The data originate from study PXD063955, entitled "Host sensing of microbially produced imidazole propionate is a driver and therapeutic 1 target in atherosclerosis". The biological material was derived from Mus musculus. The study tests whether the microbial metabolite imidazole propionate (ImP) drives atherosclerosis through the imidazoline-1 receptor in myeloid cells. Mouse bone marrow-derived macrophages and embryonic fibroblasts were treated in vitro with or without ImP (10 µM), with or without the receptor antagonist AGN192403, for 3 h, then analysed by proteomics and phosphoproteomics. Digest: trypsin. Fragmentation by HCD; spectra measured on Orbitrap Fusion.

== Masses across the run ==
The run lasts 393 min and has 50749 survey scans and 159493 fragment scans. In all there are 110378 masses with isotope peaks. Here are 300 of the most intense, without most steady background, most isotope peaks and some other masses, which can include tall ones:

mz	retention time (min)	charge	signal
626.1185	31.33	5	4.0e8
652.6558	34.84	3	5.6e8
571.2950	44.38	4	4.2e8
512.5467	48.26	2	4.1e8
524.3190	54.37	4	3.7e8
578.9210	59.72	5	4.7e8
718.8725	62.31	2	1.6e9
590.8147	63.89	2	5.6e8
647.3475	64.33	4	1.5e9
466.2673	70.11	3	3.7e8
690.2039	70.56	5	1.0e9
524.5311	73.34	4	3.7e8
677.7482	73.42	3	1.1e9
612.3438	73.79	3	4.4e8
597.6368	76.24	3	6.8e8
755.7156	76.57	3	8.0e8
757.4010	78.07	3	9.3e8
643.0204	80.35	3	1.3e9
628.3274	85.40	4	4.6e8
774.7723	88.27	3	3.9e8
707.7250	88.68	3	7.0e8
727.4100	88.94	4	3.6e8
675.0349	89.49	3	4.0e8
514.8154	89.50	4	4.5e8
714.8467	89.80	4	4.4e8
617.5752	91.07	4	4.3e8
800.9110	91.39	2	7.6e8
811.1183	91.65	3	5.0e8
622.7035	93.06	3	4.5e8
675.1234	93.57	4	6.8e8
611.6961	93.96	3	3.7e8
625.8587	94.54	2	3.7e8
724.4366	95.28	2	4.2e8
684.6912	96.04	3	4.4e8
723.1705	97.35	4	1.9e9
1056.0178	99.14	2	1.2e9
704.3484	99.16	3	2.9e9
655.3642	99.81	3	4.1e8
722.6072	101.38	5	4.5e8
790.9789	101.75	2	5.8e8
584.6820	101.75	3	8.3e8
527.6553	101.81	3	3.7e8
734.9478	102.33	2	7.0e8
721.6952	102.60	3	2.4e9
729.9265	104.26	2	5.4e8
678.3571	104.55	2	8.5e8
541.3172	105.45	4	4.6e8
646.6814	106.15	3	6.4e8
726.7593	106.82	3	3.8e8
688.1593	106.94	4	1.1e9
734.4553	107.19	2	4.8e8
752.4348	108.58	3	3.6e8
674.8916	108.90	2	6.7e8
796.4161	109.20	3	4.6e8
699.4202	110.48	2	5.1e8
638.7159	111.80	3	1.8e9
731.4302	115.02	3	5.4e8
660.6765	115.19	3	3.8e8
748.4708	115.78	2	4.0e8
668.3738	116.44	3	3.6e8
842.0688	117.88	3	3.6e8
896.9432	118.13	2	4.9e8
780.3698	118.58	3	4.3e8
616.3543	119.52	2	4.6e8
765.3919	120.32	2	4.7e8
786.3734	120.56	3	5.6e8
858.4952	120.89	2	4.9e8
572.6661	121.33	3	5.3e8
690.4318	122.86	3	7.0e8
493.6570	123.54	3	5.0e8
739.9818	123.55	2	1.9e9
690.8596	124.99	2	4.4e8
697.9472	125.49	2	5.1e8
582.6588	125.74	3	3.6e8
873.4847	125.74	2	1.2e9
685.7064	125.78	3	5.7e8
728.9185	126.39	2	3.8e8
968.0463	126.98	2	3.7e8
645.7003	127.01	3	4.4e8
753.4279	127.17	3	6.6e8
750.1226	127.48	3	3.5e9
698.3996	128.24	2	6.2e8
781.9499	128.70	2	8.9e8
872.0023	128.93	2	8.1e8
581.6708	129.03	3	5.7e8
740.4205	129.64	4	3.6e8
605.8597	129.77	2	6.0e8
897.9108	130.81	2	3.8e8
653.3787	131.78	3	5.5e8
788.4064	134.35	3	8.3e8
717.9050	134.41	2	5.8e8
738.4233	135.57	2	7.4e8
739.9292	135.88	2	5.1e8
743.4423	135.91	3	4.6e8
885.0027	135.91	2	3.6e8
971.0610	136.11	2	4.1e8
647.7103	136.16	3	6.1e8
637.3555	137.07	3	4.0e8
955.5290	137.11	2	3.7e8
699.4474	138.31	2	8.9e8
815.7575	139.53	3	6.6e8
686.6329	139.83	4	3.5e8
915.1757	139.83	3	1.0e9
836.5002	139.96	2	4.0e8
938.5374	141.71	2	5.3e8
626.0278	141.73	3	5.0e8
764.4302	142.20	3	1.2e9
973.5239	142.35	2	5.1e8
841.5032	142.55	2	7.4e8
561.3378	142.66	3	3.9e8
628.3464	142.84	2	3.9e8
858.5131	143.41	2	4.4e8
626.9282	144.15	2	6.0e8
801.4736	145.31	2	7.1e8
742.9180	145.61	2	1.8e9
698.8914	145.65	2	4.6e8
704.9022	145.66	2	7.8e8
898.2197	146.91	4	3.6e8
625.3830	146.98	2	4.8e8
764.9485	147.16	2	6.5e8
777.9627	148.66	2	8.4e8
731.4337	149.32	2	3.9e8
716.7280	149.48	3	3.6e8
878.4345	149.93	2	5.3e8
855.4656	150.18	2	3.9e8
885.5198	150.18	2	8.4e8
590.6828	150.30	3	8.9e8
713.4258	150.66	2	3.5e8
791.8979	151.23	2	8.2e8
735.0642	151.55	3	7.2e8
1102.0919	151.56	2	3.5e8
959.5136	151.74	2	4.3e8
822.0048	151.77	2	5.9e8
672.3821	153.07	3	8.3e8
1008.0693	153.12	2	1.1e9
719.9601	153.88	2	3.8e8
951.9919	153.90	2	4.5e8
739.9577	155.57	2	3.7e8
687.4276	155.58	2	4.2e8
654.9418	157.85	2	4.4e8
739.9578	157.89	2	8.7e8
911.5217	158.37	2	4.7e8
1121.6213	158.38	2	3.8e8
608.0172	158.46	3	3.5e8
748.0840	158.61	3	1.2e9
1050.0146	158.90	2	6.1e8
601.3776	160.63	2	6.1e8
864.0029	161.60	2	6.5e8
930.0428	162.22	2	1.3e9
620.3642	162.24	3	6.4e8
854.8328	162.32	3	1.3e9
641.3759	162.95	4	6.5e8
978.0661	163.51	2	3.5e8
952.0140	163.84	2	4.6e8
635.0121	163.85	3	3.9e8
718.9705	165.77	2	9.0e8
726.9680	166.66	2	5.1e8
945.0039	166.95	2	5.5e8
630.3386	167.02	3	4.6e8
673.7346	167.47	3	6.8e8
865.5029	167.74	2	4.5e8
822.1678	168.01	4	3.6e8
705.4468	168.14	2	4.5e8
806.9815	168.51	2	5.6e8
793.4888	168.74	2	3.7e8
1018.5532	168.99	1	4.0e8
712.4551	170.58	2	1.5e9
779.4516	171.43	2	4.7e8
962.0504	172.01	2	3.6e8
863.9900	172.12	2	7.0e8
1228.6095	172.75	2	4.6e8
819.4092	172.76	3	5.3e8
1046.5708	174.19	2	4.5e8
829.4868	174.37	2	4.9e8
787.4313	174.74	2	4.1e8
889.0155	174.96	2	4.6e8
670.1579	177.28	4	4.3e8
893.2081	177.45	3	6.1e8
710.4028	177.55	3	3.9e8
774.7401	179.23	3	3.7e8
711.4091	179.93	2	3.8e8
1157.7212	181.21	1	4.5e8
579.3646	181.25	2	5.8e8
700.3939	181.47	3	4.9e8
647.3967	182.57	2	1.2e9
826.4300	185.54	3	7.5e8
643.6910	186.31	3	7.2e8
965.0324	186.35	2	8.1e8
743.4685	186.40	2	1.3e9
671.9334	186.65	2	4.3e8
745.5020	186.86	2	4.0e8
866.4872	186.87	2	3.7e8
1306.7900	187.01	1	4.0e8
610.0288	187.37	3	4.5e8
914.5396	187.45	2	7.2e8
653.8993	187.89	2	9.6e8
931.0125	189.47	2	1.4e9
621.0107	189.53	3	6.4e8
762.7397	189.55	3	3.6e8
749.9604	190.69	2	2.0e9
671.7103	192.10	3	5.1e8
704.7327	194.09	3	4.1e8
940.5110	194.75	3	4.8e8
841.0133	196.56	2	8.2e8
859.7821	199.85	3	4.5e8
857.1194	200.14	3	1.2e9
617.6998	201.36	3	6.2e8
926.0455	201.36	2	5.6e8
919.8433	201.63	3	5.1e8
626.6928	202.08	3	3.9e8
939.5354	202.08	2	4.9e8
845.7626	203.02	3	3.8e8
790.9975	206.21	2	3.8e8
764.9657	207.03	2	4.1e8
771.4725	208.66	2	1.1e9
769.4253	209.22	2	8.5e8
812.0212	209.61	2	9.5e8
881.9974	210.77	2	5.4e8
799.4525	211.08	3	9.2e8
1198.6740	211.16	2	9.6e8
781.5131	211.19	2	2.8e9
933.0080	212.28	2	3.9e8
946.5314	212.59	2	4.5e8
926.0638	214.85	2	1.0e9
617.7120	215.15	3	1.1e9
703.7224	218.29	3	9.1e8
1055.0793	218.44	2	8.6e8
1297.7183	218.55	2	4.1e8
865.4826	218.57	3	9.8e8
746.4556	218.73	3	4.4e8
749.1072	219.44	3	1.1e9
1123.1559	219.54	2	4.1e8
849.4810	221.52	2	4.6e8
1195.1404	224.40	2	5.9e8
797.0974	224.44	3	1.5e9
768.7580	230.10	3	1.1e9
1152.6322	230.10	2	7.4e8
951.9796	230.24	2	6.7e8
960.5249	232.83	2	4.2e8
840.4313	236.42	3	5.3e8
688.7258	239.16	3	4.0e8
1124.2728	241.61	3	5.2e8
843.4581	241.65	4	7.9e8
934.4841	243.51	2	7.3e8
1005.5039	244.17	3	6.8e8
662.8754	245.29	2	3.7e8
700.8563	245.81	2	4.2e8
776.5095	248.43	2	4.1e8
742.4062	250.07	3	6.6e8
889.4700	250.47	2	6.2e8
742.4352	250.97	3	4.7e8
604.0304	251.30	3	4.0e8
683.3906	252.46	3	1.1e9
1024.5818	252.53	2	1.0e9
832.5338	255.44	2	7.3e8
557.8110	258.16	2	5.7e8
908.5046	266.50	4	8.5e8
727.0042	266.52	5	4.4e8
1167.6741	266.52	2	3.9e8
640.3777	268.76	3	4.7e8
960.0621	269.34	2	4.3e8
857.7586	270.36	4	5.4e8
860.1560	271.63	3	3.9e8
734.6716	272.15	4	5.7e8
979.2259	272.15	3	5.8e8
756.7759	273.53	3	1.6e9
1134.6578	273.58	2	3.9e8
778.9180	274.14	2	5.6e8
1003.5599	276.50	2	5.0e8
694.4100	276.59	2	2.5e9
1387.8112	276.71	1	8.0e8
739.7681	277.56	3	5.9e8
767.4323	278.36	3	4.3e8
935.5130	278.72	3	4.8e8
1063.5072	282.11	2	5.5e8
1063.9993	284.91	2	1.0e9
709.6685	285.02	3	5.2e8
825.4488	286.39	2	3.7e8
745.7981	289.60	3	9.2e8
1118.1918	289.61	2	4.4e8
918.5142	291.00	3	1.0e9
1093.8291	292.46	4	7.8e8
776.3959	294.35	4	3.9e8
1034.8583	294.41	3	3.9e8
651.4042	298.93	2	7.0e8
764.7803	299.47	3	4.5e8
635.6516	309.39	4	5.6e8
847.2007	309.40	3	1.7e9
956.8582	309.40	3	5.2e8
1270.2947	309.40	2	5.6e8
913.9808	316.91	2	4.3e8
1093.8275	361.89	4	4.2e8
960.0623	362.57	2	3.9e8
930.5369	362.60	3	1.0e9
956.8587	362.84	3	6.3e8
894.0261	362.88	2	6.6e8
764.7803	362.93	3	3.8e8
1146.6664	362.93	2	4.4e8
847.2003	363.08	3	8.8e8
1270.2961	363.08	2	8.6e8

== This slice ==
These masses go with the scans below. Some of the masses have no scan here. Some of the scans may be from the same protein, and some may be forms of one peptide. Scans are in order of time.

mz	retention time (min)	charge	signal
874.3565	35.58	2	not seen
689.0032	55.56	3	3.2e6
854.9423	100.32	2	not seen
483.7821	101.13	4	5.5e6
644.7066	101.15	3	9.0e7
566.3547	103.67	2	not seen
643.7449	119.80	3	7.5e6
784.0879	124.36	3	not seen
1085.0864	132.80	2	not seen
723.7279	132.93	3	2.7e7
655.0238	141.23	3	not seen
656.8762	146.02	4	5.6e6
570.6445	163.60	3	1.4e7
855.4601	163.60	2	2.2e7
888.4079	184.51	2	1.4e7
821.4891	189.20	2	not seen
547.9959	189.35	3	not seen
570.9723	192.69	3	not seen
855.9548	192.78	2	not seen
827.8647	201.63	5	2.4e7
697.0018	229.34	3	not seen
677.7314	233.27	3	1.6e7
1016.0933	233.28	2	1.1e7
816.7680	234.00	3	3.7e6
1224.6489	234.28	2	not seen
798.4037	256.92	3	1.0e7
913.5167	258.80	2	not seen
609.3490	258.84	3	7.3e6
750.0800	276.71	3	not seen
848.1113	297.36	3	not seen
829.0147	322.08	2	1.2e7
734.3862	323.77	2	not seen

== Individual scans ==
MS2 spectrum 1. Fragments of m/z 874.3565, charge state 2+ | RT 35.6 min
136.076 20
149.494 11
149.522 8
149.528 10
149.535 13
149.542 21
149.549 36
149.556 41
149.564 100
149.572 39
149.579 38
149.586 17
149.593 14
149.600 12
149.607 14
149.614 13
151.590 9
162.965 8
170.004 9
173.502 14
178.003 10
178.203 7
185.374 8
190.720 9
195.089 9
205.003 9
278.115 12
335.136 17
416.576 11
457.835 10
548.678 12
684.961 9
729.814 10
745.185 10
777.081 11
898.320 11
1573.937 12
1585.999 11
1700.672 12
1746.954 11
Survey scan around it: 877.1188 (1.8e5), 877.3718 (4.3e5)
Assigned peaks: no ion series assigned
Proposed peptide: unidentified

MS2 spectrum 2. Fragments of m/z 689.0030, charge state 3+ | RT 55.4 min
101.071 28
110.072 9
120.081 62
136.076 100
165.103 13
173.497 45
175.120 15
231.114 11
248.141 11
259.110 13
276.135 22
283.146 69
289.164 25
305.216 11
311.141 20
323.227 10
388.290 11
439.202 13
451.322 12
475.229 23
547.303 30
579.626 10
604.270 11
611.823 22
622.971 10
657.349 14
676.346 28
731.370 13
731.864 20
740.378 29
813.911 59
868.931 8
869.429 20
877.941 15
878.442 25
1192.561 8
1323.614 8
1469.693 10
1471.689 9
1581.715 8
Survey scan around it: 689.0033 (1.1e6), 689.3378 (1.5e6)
Assigned peaks:
175.12,y1
289.16,y2
475.23,y4
604.27,y5
547.30,y7²⁺
611.82,y8²⁺
676.35,y9²⁺
740.38,y10²⁺
813.91,y11²⁺
877.94,y12²⁺
311.14,b2
439.20,b3
731.37,b9²⁺
731.86,y10-NH3²⁺
868.93,y12-H2O²⁺
869.43,y12-NH3²⁺
283.15,a2
248.14,int(FQ-CO)
276.14,int(FQ)
101.07,imm Q
120.08,imm F
136.08,imm Y
305.22,intact tag
878.44,y12²⁺+i
Proposed peptide: YFQFQEEGK(tmtpro)EGENR
Chance of being right: 99%
Runners-up: -
Protein: Actin-related protein 2/3 complex subunit 2 (Arpc2, Q9CVB6)

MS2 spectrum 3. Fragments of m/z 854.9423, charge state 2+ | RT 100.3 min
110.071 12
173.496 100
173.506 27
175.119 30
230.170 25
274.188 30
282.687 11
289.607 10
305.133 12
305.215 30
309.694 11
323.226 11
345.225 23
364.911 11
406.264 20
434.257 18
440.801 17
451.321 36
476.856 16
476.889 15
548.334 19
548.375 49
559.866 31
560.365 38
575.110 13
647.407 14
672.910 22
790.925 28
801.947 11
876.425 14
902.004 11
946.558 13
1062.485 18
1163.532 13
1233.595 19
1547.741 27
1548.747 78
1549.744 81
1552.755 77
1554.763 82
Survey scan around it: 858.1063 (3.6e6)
Assigned peaks:
175.12,y1
345.23,y3
876.43,y7
1062.49,y9
406.26,b1
548.33,b3
647.41,b4
946.56,b7
305.22,intact tag
Proposed peptide: (tmtpro)-TAAVGEIC(cam)EEGLR
Chance of being right: 90%
Runners-up: -
Protein: tRNA (guanine(26)-N(2))-dimethyltransferase (Trmt1, Q3TX08)

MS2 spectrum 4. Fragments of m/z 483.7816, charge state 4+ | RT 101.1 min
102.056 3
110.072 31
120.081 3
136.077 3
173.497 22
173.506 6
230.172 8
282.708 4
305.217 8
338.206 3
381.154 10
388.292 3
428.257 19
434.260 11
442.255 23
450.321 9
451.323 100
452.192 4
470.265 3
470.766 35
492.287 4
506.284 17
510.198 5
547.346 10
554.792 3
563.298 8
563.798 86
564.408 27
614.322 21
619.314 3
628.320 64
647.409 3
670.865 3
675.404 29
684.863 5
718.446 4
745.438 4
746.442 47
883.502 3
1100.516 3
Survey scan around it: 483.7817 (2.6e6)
Assigned peaks:
451.32,y1
564.41,y2
282.71,y2²⁺
434.26,b1
547.35,b2
675.40,b3
746.44,b4
883.50,b5
442.26,b5²⁺
470.77,b6²⁺
506.28,b7²⁺
563.80,b8²⁺
628.32,b9²⁺
684.86,b10²⁺
554.79,b8-H2O²⁺
619.31,b9-H2O²⁺
647.41,a3
718.45,a4
381.15,int(HGAD)
102.06,imm E
110.07,imm H
305.22,intact tag
Proposed peptide: (tmtpro)-ELQAHGADELLK(tmtpro)
Chance of being right: 99%
Runners-up: -
Protein: Actin-related protein 2/3 complex subunit 2 (Arpc2, Q9CVB6)

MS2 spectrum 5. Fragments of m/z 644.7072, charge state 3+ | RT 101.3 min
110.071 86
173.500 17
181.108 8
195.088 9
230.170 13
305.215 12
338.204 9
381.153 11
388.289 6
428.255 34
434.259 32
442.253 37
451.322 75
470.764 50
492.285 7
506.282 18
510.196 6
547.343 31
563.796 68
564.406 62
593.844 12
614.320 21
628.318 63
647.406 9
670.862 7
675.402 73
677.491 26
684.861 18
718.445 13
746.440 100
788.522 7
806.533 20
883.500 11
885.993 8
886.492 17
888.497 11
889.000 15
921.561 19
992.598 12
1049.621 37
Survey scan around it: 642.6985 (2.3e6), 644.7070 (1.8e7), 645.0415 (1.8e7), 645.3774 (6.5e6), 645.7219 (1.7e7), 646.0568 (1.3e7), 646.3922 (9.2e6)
The same neutral mass as scan 4, in a different charge state and at about the same time. Shared peaks include that scan's b5²⁺, b6²⁺, b7²⁺, b8²⁺, b9²⁺, b10²⁺, y1 and y2.
Assigned peaks:
451.32,y1
564.41,y2
677.49,y3
806.53,y4
921.56,y5
992.60,y6
1049.62,y7
593.84,y8²⁺
434.26,b1
547.34,b2
675.40,b3
746.44,b4
883.50,b5
442.25,b5²⁺
470.76,b6²⁺
506.28,b7²⁺
563.80,b8²⁺
628.32,b9²⁺
684.86,b10²⁺
788.52,y4-H2O
647.41,a3
718.45,a4
195.09,int(HG)
381.15,int(HGAD)
110.07,imm H
305.22,intact tag
Proposed peptide: (tmtpro)-ELQAHGADELLK(tmtpro)
Chance of being right: 99%
Runners-up: -
Protein: Actin-related protein 2/3 complex subunit 2 (Arpc2, Q9CVB6)

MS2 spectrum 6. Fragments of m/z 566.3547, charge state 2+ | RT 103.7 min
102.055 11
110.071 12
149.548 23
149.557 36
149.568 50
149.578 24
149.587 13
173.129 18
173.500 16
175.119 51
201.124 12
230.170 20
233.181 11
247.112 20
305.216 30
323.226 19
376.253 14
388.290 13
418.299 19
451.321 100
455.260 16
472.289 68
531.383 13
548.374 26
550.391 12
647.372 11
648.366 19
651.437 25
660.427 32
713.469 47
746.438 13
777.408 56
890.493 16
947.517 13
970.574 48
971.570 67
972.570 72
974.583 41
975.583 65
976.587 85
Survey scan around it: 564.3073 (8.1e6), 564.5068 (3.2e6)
Assigned peaks:
175.12,y1
472.29,y4
418.30,b1
531.38,b2
660.43,b3
455.26,y4-NH3
102.06,imm E
305.22,intact tag
Proposed peptide: (tmtpro)-LLEPLSR
Chance of being right: 55%
Runners-up: -

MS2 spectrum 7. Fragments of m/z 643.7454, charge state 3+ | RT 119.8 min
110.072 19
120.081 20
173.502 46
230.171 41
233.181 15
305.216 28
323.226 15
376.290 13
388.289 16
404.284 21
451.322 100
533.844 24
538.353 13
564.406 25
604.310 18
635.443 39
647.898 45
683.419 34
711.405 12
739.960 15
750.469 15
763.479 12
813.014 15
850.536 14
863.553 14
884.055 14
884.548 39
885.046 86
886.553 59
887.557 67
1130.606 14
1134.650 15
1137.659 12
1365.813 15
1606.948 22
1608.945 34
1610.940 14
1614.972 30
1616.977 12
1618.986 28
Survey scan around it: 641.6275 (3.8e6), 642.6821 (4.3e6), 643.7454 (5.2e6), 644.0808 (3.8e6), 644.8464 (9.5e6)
Assigned peaks:
451.32,y1
564.41,y2
635.44,y3
750.47,y4
863.55,y5
763.48,y8²⁺
404.28,b1
533.84,b4²⁺
647.90,b6²⁺
683.42,b7²⁺
739.96,b8²⁺
376.29,a1
305.22,intact tag
Proposed peptide: (tmtpro)-VK(tmtpro)TEIDALK(tmtpro)
Chance of being right: 99%
Runners-up: -
Protein: Maternal embryonic leucine zipper kinase (Melk, Q61846)

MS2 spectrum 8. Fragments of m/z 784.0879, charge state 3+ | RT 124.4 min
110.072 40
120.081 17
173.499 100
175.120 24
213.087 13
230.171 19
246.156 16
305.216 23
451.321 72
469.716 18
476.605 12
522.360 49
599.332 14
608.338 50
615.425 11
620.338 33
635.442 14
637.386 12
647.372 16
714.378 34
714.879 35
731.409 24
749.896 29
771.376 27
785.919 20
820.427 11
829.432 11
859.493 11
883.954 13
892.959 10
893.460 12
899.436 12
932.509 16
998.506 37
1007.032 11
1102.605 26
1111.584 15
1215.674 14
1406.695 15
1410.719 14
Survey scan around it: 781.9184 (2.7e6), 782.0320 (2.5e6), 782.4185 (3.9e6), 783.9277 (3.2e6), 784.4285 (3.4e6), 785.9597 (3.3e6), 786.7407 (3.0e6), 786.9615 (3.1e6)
Assigned peaks:
175.12,y1
246.16,y2
771.38,y7
899.44,y8
998.51,y9
1111.58,y10
647.37,b3
932.51,b6
1102.61,b8
620.34,b9²⁺
110.07,imm H
305.22,intact tag
Proposed peptide: (tmtpro)-NVELN(deam)GVAHLVQPNQADAR
Chance of being right: 95%
Runners-up: -
Protein: tRNA (guanine(26)-N(2))-dimethyltransferase (Trmt1, Q3TX08)

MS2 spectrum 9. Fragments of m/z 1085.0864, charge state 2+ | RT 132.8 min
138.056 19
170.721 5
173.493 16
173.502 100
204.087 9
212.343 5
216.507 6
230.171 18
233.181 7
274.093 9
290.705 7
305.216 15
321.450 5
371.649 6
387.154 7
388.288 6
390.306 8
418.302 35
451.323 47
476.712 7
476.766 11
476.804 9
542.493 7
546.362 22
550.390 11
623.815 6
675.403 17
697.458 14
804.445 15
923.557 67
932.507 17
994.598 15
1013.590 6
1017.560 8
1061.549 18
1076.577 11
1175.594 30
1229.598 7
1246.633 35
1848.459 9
Assigned peaks:
451.32,y1
550.39,y2
697.46,y3
923.56,y5
994.60,y6
418.30,b1
546.36,b2
675.40,b3
804.45,b4
932.51,b5
1061.55,b6
1175.59,b7
1246.63,b8
1229.60,b8-NH3
390.31,a1
1076.58,p-NH3²⁺
387.15,int(QEE)
305.22,intact tag
Proposed peptide: (tmtpro)-LQEEQENAPEFVK(tmtpro)
Chance of being right: 99%
Runners-up: -
Protein: Protein FAM107B (Fam107b, Q3TGF2)

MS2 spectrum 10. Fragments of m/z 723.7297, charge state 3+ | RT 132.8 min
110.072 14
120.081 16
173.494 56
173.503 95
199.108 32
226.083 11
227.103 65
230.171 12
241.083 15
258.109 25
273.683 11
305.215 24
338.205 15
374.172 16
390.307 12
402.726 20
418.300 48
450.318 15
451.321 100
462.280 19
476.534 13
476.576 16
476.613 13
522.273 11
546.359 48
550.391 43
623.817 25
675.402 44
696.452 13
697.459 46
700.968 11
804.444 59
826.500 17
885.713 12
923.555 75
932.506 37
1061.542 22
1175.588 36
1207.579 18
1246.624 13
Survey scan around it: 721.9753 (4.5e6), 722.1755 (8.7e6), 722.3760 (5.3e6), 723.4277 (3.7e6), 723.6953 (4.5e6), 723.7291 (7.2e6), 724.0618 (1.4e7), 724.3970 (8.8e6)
Same neutral mass as scan 9, in a different charge state and at about the same time. Recurring here: scan 9's b5, b6, b7, b8, y1, y2, y3 and y5.
Assigned peaks:
451.32,y1
550.39,y2
697.46,y3
826.50,y4
923.56,y5
462.28,y5²⁺
418.30,b1
546.36,b2
675.40,b3
804.44,b4
932.51,b5
1061.54,b6
1175.59,b7
1246.62,b8
390.31,a1
199.11,int(PE-CO)
227.10,int(PE)
258.11,int(QE)
374.17,int(PEF)
120.08,imm F
305.22,intact tag
Proposed peptide: (tmtpro)-LQEEQENAPEFVK(tmtpro)
Chance of being right: 99%
Runners-up: -
Protein: Protein FAM107B (Fam107b, Q3TGF2)

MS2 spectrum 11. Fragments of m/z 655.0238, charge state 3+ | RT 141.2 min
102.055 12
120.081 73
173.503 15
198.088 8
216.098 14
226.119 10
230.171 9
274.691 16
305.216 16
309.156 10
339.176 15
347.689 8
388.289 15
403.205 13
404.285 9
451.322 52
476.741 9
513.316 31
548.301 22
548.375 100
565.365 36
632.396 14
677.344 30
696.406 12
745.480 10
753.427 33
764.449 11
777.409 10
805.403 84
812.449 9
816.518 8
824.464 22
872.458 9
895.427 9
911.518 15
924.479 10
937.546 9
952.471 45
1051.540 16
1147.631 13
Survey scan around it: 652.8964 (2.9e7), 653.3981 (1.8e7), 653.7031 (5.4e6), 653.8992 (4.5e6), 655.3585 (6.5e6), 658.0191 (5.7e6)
Assigned peaks:
451.32,y1
548.38,y2
274.69,y2²⁺
764.45,y4
911.52,y5
548.30,b2
677.34,b3
805.40,b4
952.47,b5
1051.54,b6
777.41,a4
924.48,a5
102.06,imm E
120.08,imm F
305.22,intact tag
Proposed peptide: (tmtpro)-NEEQFVFSEPK(tmtpro) via the M+1 peak
Chance of being right: 99%
Runners-up: -
Protein: Maternal embryonic leucine zipper kinase (Melk, Q61846)

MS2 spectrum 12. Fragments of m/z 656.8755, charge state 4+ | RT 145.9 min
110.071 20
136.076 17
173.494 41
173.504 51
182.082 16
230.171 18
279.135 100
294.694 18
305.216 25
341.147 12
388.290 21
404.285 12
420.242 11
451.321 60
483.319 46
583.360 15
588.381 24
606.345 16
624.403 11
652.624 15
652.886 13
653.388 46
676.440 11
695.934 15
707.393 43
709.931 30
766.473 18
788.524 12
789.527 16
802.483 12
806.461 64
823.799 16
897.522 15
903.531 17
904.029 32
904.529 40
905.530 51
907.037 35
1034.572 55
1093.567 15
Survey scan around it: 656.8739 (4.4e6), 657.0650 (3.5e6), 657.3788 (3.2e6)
Assigned peaks:
451.32,y1
588.38,y2
294.69,y2²⁺
1093.57,y6
420.24,b1
483.32,b3²⁺
653.39,b6²⁺
709.93,b7²⁺
766.47,b8²⁺
897.52,b10²⁺
652.62,p-NH3⁴⁺
341.15,int(PEN)
110.07,imm H
305.22,intact tag
Proposed peptide: (tmtpro)-DLK(tmtpro)PENLLFDENHK(tmtpro)
Chance of being right: 99%
Runners-up: -
Protein: Maternal embryonic leucine zipper kinase (Melk, Q61846)

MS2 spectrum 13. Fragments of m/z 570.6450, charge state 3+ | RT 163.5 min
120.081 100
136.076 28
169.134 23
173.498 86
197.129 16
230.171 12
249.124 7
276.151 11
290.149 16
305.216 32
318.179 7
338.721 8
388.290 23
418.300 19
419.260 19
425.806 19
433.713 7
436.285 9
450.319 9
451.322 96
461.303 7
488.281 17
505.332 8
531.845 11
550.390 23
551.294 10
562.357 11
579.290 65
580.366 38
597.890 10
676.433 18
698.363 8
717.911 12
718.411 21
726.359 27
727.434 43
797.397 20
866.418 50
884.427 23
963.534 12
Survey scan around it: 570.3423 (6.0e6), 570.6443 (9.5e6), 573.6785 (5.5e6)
Assigned peaks:
451.32,y1
580.37,y2
727.43,y3
419.26,b1
579.29,b2
726.36,b3
797.40,b4
884.43,b5
562.36,y2-H2O
866.42,b5-H2O
551.29,a2
698.36,a3
120.08,imm F
305.22,intact tag
Proposed peptide: (tmtpro)-NC(cam)FASVFEK(tmtpro)
Chance of being right: 99%
Runners-up: -
Protein: Actin-related protein 2/3 complex subunit 2 (Arpc2, Q9CVB6)

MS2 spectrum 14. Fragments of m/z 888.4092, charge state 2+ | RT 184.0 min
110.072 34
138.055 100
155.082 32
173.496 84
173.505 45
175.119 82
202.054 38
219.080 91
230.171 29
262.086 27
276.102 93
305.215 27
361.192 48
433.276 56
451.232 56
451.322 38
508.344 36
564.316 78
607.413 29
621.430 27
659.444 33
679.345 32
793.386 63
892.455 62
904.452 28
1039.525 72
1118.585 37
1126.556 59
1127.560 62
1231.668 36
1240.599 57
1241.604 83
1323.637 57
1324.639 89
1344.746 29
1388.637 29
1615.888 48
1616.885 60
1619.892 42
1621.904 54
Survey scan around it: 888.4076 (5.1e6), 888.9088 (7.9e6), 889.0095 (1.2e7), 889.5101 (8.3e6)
Assigned peaks: no ion series assigned
Proposed peptide: none found
A peptide near this m/z would explain some peaks: (tmtpro)-QLLTLSNELSQAR, 2+, precursor 889.01. Ions: y1 175.12, b3 659.44, y8 904.45, y10 1118.59, y11 1231.67, y12 1344.75

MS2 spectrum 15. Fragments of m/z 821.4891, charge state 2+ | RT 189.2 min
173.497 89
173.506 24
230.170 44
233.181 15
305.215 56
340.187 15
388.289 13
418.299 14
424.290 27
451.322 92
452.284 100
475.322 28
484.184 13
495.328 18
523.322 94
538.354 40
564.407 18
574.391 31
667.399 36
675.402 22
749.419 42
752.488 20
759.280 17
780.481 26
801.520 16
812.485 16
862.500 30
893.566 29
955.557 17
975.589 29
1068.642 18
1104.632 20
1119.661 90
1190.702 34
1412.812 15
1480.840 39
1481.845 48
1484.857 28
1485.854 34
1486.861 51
Assigned peaks:
451.32,y1
538.35,y2
667.40,y3
780.48,y4
893.57,y5
1119.66,y7
1190.70,y8
452.28,b1
523.32,b2
749.42,b4
862.50,b5
975.59,b6
1104.63,b7
424.29,a1
495.33,a2
812.49,p-H2O²⁺
340.19,int(PEL)
305.22,intact tag
Proposed peptide: (tmtpro)-FAPELLESK(tmtpro)
Chance of being right: 99%
Runners-up: -
Protein: DNA replication complex GINS protein SLD5 (Gins4, Q99LZ3)

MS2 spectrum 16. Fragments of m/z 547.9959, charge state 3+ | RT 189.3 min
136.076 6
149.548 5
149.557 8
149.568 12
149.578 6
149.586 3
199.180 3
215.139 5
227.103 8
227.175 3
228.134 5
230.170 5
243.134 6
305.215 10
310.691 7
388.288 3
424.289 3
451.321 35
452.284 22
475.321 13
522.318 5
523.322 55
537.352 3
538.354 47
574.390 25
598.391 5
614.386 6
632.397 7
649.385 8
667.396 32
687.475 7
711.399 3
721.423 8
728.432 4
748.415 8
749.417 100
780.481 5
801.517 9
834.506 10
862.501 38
The same neutral mass as scan 15, at another charge and at about the same time. Recurring here: that scan's b1, b2, b4, b5, y1, y2, y3 and y4.
Assigned peaks:
451.32,y1
538.35,y2
667.40,y3
780.48,y4
452.28,b1
523.32,b2
749.42,b4
862.50,b5
649.39,y3-H2O
424.29,a1
721.42,a4
834.51,a5
199.18,int(LL-CO)
215.14,int(EL-CO)
227.10,int(PE)
227.18,int(LL)
243.13,int(EL)
305.22,intact tag
Proposed peptide: (tmtpro)-FAPELLESK(tmtpro)
Chance of being right: 99%
Runners-up: -
Protein: DNA replication complex GINS protein SLD5 (Gins4, Q99LZ3)

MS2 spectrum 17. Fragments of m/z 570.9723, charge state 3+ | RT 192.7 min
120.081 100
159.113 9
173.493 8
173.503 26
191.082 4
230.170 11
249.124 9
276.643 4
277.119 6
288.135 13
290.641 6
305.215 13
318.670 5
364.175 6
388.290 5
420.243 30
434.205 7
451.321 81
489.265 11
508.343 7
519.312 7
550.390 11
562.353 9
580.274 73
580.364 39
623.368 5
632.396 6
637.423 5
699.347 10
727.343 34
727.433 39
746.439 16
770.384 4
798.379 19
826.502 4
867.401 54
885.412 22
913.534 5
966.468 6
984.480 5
Relative to scan 13, this peptide measures about 0.98 Da heavier. Shared peaks include that scan's y1, y2 and y3. Moved by the same mass: scan 13's b1 to 420.24, b2 to 580.27, b3 to 727.34, b4 to 798.38, b5 to 885.41.
Assigned peaks:
451.32,y1
580.36,y2
727.43,y3
826.50,y4
913.53,y5
420.24,b1
580.27,b2
727.34,b3
798.38,b4
885.41,b5
984.48,b6
562.35,y2-H2O
867.40,b5-H2O
966.47,b6-H2O
699.35,a3
770.38,a4
249.12,int(FE-CO)
277.12,int(FE)
120.08,imm F
305.22,intact tag
Proposed peptide: (tmtpro)-N(deam)C(cam)FASVFEK(tmtpro)
Chance of being right: 99%
Runners-up: -
Protein: Actin-related protein 2/3 complex subunit 2 (Arpc2, Q9CVB6)

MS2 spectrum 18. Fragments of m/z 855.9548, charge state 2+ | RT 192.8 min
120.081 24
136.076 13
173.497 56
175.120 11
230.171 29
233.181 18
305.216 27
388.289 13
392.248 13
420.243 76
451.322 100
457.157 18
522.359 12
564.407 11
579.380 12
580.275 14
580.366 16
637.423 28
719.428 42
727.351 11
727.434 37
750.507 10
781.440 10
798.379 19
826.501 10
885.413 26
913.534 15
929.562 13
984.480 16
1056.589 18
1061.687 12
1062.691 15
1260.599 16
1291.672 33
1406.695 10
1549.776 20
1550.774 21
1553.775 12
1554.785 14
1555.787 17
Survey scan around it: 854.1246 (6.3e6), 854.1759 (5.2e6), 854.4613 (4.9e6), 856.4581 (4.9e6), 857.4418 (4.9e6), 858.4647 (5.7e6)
Same neutral mass as scan 17, in a different charge state and at about the same time. Recurring here: scan 17's b4, b5, b6, y1, y2, y3, y4 and y5.
Assigned peaks:
451.32,y1
580.37,y2
727.43,y3
826.50,y4
913.53,y5
1291.67,y8
420.24,b1
580.28,b2
798.38,b4
885.41,b5
984.48,b6
1260.60,b8
392.25,a1
120.08,imm F
305.22,intact tag
Proposed peptide: (tmtpro)-N(deam)C(cam)FASVFEK(tmtpro)
Chance of being right: 99%
Runners-up: -
Protein: Actin-related protein 2/3 complex subunit 2 (Arpc2, Q9CVB6)

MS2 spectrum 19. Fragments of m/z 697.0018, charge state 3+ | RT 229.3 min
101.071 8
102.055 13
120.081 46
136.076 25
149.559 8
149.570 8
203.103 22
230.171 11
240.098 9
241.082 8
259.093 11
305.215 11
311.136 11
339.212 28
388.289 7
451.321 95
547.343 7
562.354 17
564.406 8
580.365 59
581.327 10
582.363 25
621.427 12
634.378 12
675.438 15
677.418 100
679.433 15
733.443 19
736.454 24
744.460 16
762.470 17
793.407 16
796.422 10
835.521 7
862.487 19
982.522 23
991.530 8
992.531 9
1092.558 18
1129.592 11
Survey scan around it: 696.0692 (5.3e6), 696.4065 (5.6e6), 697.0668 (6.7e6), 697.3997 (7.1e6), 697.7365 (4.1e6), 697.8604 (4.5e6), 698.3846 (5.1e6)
Assigned peaks:
451.32,y1
580.37,y2
679.43,y3
562.35,y2-H2O
101.07,imm Q
102.06,imm E
120.08,imm F
305.22,intact tag
Proposed peptide: TC(cam)DGVQC(cam)AFEELVEK(tmtpro)
Chance of being right: 60%
Runners-up: -
Protein: Ras-related protein Rab-18 (Rab18, P35293), if the peptide is right

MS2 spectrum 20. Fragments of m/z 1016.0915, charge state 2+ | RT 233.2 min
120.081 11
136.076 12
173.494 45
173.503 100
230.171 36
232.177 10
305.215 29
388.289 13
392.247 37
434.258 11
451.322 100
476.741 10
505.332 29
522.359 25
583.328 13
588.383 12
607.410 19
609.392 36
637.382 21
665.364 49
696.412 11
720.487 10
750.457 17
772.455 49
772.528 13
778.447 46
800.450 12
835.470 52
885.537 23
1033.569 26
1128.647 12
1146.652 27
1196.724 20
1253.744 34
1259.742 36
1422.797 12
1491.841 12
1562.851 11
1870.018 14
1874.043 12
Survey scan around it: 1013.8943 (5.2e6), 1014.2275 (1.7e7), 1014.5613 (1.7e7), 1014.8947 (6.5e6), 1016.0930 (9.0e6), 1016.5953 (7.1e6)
Assigned peaks:
451.32,y1
522.36,y2
609.39,y3
772.46,y4
885.54,y5
1196.72,y8
1253.74,y9
392.25,b1
505.33,b2
665.36,b3
778.45,b4
835.47,b5
1033.57,b7
1146.65,b8
1259.74,b9
1422.80,b10
1128.65,b8-H2O
1562.85,b12-H2O
750.46,a4
136.08,imm Y
305.22,intact tag
Proposed peptide: (tmtpro)-SLC(cam)LGPTLIYSAK(tmtpro)
Chance of being right: 99%
Runners-up: -
Protein: Succinate dehydrogenase cytochrome b560 subunit, mitochondrial (Sdhc, Q9CZB0)

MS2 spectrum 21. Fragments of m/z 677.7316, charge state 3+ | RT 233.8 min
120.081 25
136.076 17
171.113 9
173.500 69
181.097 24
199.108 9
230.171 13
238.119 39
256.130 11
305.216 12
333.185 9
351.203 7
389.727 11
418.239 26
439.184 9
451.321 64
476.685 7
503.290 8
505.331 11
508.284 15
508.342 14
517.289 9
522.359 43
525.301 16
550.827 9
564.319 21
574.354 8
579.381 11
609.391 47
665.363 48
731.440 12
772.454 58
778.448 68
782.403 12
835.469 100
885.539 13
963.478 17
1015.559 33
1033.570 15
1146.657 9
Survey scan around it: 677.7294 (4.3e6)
The same neutral mass as scan 20, in a different charge state. The peaks in common include scan 20's b5, b7, b8, y1, y2, y3, y4 and y5.
Assigned peaks:
451.32,y1
522.36,y2
609.39,y3
772.45,y4
885.54,y5
505.33,b2
665.36,b3
778.45,b4
835.47,b5
1033.57,b7
1146.66,b8
1015.56,b7-H2O
171.11,int(LG)
181.10,int(PT-H2O)
199.11,int(PT)
238.12,int(GPT-H2O)
256.13,int(GPT)
136.08,imm Y
305.22,intact tag
Proposed peptide: (tmtpro)-SLC(cam)LGPTLIYSAK(tmtpro)
Chance of being right: 99%
Runners-up: -
Protein: Succinate dehydrogenase cytochrome b560 subunit, mitochondrial (Sdhc, Q9CZB0)

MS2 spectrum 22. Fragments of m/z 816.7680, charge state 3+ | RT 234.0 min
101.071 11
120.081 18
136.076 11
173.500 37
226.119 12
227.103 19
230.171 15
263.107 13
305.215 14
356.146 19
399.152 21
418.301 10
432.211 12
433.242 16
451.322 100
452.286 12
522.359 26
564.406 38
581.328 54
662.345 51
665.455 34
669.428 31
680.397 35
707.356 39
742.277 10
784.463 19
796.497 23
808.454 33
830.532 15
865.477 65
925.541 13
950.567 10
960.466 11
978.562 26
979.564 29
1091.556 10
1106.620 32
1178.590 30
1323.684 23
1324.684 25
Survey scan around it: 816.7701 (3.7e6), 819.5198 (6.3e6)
Assigned peaks:
451.32,y1
522.36,y2
669.43,y3
707.36,b4
1091.56,b8
1178.59,b9
960.47,b7-H2O
356.15,int(PEE)
120.08,imm F
305.22,intact tag
Proposed peptide: (tmtpro)-SEGEPSSLSPEEFVFAK(tmtpro)
Chance of being right: 90%
Runners-up: -
Protein: DNA replication complex GINS protein SLD5 (Gins4, Q99LZ3)

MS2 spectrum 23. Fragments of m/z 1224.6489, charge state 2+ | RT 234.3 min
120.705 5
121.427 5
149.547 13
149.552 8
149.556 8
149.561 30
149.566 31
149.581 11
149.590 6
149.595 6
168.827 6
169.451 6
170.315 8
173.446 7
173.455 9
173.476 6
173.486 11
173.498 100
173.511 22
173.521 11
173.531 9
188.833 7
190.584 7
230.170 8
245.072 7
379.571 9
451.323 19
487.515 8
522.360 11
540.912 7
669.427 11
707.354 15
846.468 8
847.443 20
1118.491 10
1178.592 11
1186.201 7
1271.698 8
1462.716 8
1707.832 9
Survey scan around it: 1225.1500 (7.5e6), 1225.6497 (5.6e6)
Same neutral mass as scan 22, in a different charge state and at about the same time. Recurring here: scan 22's b4, b9, y1, y2 and y3.
Assigned peaks:
451.32,y1
522.36,y2
669.43,y3
707.35,b4
1178.59,b9
Proposed peptide: (tmtpro)-SEGEPSSLSPEEFVFAK(tmtpro)
Chance of being right: 90%
Runners-up: -
Protein: DNA replication complex GINS protein SLD5 (Gins4, Q99LZ3)

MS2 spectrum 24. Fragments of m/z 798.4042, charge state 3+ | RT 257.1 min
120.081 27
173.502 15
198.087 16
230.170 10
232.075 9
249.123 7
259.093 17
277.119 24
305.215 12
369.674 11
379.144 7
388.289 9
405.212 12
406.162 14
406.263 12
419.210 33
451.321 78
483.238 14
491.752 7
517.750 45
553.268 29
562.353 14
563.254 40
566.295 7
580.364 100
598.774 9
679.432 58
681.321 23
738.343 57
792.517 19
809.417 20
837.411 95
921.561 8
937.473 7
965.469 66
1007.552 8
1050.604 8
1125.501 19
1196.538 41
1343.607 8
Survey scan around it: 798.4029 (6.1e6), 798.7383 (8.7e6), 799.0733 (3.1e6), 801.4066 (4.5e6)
Assigned peaks:
451.32,y1
580.36,y2
679.43,y3
792.52,y4
921.56,y5
1050.60,y6
406.26,b1
566.30,b2
681.32,b3
738.34,b4
837.41,b5
965.47,b6
1125.50,b7
1196.54,b8
1343.61,b9
562.35,y2-H2O
809.42,a5
937.47,a6
232.08,int(C(cam)A)
249.12,int(FE-CO)
259.09,int(EE)
277.12,int(FE)
379.14,int(C(cam)AF)
406.16,int(FEE)
120.08,imm F
305.22,intact tag
Proposed peptide: (tmtpro)-TC(cam)DGVQC(cam)AFEELVEK(tmtpro)
Chance of being right: 99%
Runners-up: -
Protein: Ras-related protein Rab-18 (Rab18, P35293)

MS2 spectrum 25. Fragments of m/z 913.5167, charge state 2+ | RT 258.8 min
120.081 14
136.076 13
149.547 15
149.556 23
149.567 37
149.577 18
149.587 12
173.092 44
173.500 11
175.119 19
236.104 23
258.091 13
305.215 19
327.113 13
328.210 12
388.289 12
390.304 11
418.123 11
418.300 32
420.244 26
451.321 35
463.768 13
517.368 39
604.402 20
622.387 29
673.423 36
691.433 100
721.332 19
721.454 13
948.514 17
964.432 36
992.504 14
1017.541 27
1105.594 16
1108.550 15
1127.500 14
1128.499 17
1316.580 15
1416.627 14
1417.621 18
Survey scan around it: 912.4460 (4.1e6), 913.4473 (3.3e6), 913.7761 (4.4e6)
Assigned peaks:
451.32,y1
622.39,y3
721.45,y4
420.24,b1
992.50,b6
1105.59,b7
305.22,intact tag
Proposed peptide: (tmtpro)-N(deam)DIVNMLVGNK(tmtpro)
Chance of being right: 60%
Runners-up: -
Protein: Ras-related protein Rab-18 (Rab18, P35293), if the peptide is right

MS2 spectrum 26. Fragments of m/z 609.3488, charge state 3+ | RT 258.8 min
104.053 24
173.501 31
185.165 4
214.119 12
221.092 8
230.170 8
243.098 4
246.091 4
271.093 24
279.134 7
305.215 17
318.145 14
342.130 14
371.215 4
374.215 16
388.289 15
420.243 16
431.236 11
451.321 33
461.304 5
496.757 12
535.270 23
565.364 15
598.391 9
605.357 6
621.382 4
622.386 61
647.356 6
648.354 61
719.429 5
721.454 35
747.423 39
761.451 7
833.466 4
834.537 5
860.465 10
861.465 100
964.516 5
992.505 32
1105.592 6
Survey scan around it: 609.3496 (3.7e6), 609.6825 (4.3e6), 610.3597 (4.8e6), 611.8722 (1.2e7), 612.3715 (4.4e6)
Assigned peaks:
451.32,y1
565.36,y2
622.39,y3
721.45,y4
834.54,y5
420.24,b1
535.27,b2
648.35,b3
747.42,b4
861.47,b5
992.51,b6
1105.59,b7
605.36,y3-NH3
719.43,a4
833.47,a5
964.52,a6
214.12,int(VN)
246.09,int(NM)
104.05,imm M
305.22,intact tag
Proposed peptide: (tmtpro)-N(deam)DIVNMLVGNK(tmtpro)
Chance of being right: 99%
Runners-up: -
Protein: Ras-related protein Rab-18 (Rab18, P35293)

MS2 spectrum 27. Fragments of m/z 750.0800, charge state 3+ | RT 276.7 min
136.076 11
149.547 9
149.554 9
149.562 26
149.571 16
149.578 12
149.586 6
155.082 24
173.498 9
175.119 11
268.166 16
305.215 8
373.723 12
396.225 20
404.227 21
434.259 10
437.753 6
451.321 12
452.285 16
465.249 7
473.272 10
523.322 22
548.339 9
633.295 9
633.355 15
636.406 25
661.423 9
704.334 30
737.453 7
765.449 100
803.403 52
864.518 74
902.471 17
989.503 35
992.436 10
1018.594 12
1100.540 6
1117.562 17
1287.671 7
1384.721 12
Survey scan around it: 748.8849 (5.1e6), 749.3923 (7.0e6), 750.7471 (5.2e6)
Assigned peaks:
175.12,y1
404.23,y4
633.30,y6
704.33,y7
803.40,y8
902.47,y9
989.50,y10
1117.56,y11
1287.67,y13
1384.72,y14
452.29,b1
523.32,b2
636.41,b3
765.45,b4
864.52,b5
1018.59,b7
1100.54,y11-NH3
737.45,a4
155.08,int(PG)
268.17,int(PGL)
396.23,int(PGLQ)
305.22,intact tag
Proposed peptide: (tmtpro)-FALEVPGLQSVVANDASAR
Chance of being right: 99%
Runners-up: -
Protein: tRNA (guanine(26)-N(2))-dimethyltransferase (Trmt1, Q3TX08)

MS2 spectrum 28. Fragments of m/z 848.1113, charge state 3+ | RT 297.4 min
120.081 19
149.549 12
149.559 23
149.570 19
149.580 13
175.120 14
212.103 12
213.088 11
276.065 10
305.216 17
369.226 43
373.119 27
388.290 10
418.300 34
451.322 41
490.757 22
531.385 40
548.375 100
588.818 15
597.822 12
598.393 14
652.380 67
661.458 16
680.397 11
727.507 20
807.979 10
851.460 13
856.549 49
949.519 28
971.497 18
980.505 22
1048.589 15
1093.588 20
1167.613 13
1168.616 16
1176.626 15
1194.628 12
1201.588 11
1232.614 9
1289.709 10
Assigned peaks:
175.12,y1
369.23,y3
652.38,y6
971.50,y9
1201.59,y11
418.30,b1
531.39,b2
727.51,b4
856.55,b5
373.12,int(PC(cam)D)
120.08,imm F
305.22,intact tag
Proposed peptide: (tmtpro)-LLPVEPC(cam)DLTEGFDPSVPPR
Chance of being right: 90%
Runners-up: -
Protein: Gem-associated protein 2 (Gemin2, Q9CQQ4)
Another precursor seems to contribute: (tmtpro)-FLDGNELTLADC(cam)NLLPK(tmtpro), 3+, precursor 847.80. Ions: y1 451.32, y2 548.38, y3 661.46, b3 680.40, b5 851.46, b6 980.51, b7 1093.59

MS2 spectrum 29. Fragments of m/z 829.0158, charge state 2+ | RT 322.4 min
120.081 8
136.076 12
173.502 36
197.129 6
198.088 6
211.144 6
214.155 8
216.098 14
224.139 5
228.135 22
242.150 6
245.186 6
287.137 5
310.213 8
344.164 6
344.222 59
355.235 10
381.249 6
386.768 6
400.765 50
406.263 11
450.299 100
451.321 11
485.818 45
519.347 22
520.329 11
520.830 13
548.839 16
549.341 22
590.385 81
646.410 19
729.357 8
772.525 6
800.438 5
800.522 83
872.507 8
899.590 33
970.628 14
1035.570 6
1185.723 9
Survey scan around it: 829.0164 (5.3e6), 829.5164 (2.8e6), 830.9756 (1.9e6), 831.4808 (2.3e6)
Assigned peaks:
245.19,y2
406.26,b1
519.35,b2
590.39,b3
800.52,b5
899.59,b6
970.63,b7
1185.72,b10
355.24,y3-H2O
772.53,a5
198.09,int(ASG-H2O)
216.10,int(ASG)
228.14,int(GAV)
287.14,int(ASGA)
310.21,int(PLV)
381.25,int(APLV)
Proposed peptide: (tmtpro)-TIAPLVASGAVQLI
Chance of being right: 99%
Runners-up: -
Protein: DNA replication complex GINS protein SLD5 (Gins4, Q99LZ3)

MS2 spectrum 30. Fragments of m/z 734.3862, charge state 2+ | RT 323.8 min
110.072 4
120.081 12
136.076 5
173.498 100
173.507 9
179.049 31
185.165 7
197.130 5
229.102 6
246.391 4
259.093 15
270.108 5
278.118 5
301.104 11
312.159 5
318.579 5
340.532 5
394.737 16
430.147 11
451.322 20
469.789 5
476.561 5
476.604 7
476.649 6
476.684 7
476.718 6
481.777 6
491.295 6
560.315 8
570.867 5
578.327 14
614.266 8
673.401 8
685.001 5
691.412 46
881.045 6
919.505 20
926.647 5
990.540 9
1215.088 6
Assigned peaks:
179.05,y1
278.12,y2
491.30,b1
578.33,b2
691.41,b3
919.51,b5
990.54,b6
560.32,b2-H2O
673.40,b3-H2O
Proposed peptide: (tmtpro)-WSLPMALSVC(cam)
Chance of being right: 99%
Runners-up: -
Protein: Succinate dehydrogenase cytochrome b560 subunit, mitochondrial (Sdhc, Q9CZB0)

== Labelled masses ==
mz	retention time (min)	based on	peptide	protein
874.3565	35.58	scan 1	unknown	-
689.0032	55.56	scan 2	YFQFQEEGK(tmtpro)EGENR	Arpc2
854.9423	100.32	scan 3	(tmtpro)-TAAVGEIC(cam)EEGLR	Trmt1
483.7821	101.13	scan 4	(tmtpro)-ELQAHGADELLK(tmtpro)	Arpc2
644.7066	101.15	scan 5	(tmtpro)-ELQAHGADELLK(tmtpro)	Arpc2
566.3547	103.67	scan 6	(tmtpro)-LLEPLSR (uncertain)	-
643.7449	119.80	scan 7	(tmtpro)-VK(tmtpro)TEIDALK(tmtpro)	Melk
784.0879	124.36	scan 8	(tmtpro)-NVELN(deam)GVAHLVQPNQADAR	Trmt1
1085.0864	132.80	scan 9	(tmtpro)-LQEEQENAPEFVK(tmtpro)	Fam107b
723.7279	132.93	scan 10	(tmtpro)-LQEEQENAPEFVK(tmtpro)	Fam107b
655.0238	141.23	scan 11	(tmtpro)-NEEQFVFSEPK(tmtpro) via the M+1 peak	Melk
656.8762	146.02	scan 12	(tmtpro)-DLK(tmtpro)PENLLFDENHK(tmtpro)	Melk
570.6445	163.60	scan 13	(tmtpro)-NC(cam)FASVFEK(tmtpro)	Arpc2
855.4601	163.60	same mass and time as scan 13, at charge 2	(tmtpro)-NC(cam)FASVFEK(tmtpro)	Arpc2
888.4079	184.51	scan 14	unknown	-
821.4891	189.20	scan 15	(tmtpro)-FAPELLESK(tmtpro)	Gins4
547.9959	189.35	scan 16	(tmtpro)-FAPELLESK(tmtpro)	Gins4
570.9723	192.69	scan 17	(tmtpro)-N(deam)C(cam)FASVFEK(tmtpro)	Arpc2
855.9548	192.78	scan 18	(tmtpro)-N(deam)C(cam)FASVFEK(tmtpro)	Arpc2
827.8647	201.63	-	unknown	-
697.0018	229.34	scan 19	TC(cam)DGVQC(cam)AFEELVEK(tmtpro) (uncertain)	Rab18, if the peptide is right
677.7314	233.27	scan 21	(tmtpro)-SLC(cam)LGPTLIYSAK(tmtpro)	Sdhc
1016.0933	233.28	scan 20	(tmtpro)-SLC(cam)LGPTLIYSAK(tmtpro)	Sdhc
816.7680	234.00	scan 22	(tmtpro)-SEGEPSSLSPEEFVFAK(tmtpro)	Gins4
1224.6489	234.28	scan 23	(tmtpro)-SEGEPSSLSPEEFVFAK(tmtpro)	Gins4
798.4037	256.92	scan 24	(tmtpro)-TC(cam)DGVQC(cam)AFEELVEK(tmtpro)	Rab18
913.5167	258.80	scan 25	(tmtpro)-N(deam)DIVNMLVGNK(tmtpro) (uncertain)	Rab18, if the peptide is right
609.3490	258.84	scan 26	(tmtpro)-N(deam)DIVNMLVGNK(tmtpro)	Rab18
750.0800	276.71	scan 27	(tmtpro)-FALEVPGLQSVVANDASAR	Trmt1
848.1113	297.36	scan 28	(tmtpro)-LLPVEPC(cam)DLTEGFDPSVPPR	Gemin2
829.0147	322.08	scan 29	(tmtpro)-TIAPLVASGAVQLI	Gins4
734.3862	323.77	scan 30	(tmtpro)-WSLPMALSVC(cam)	Sdhc

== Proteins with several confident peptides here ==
- Scans 2, 4, 5, 13, 17 and 18: 3 peptides of Actin-related protein 2/3 complex subunit 2 (Arpc2, Q9CVB6). These scans cover residues 66-77 and 119-141 of its 300 residues.
- Scans 3, 8 and 27: 3 peptides of tRNA (guanine(26)-N(2))-dimethyltransferase (Trmt1, Q3TX08). These scans cover residues 142-154, 169-187 and 195-213 of its 663 residues.
- Scans 7, 11 and 12: 3 peptides of Maternal embryonic leucine zipper kinase (Melk, Q61846). These scans cover residues 54-62, 132-145 and 427-437 of its 643 residues.
- Scans 15, 16, 22, 23 and 29: 3 peptides of DNA replication complex GINS protein SLD5 (Gins4, Q99LZ3). These scans cover residues 39-47, 115-131 and 210-223 of its 223 residues.
- Scans 20, 21 and 30: 2 peptides of Succinate dehydrogenase cytochrome b560 subunit, mitochondrial (Sdhc, Q9CZB0). These scans cover residues 61-70 and 105-117 of its 169 residues.
- Scans 24 and 26: 2 peptides of Ras-related protein Rab-18 (Rab18, P35293). These scans cover residues 113-123 and 154-168 of its 206 residues. Scans 19 and 25 may belong here too.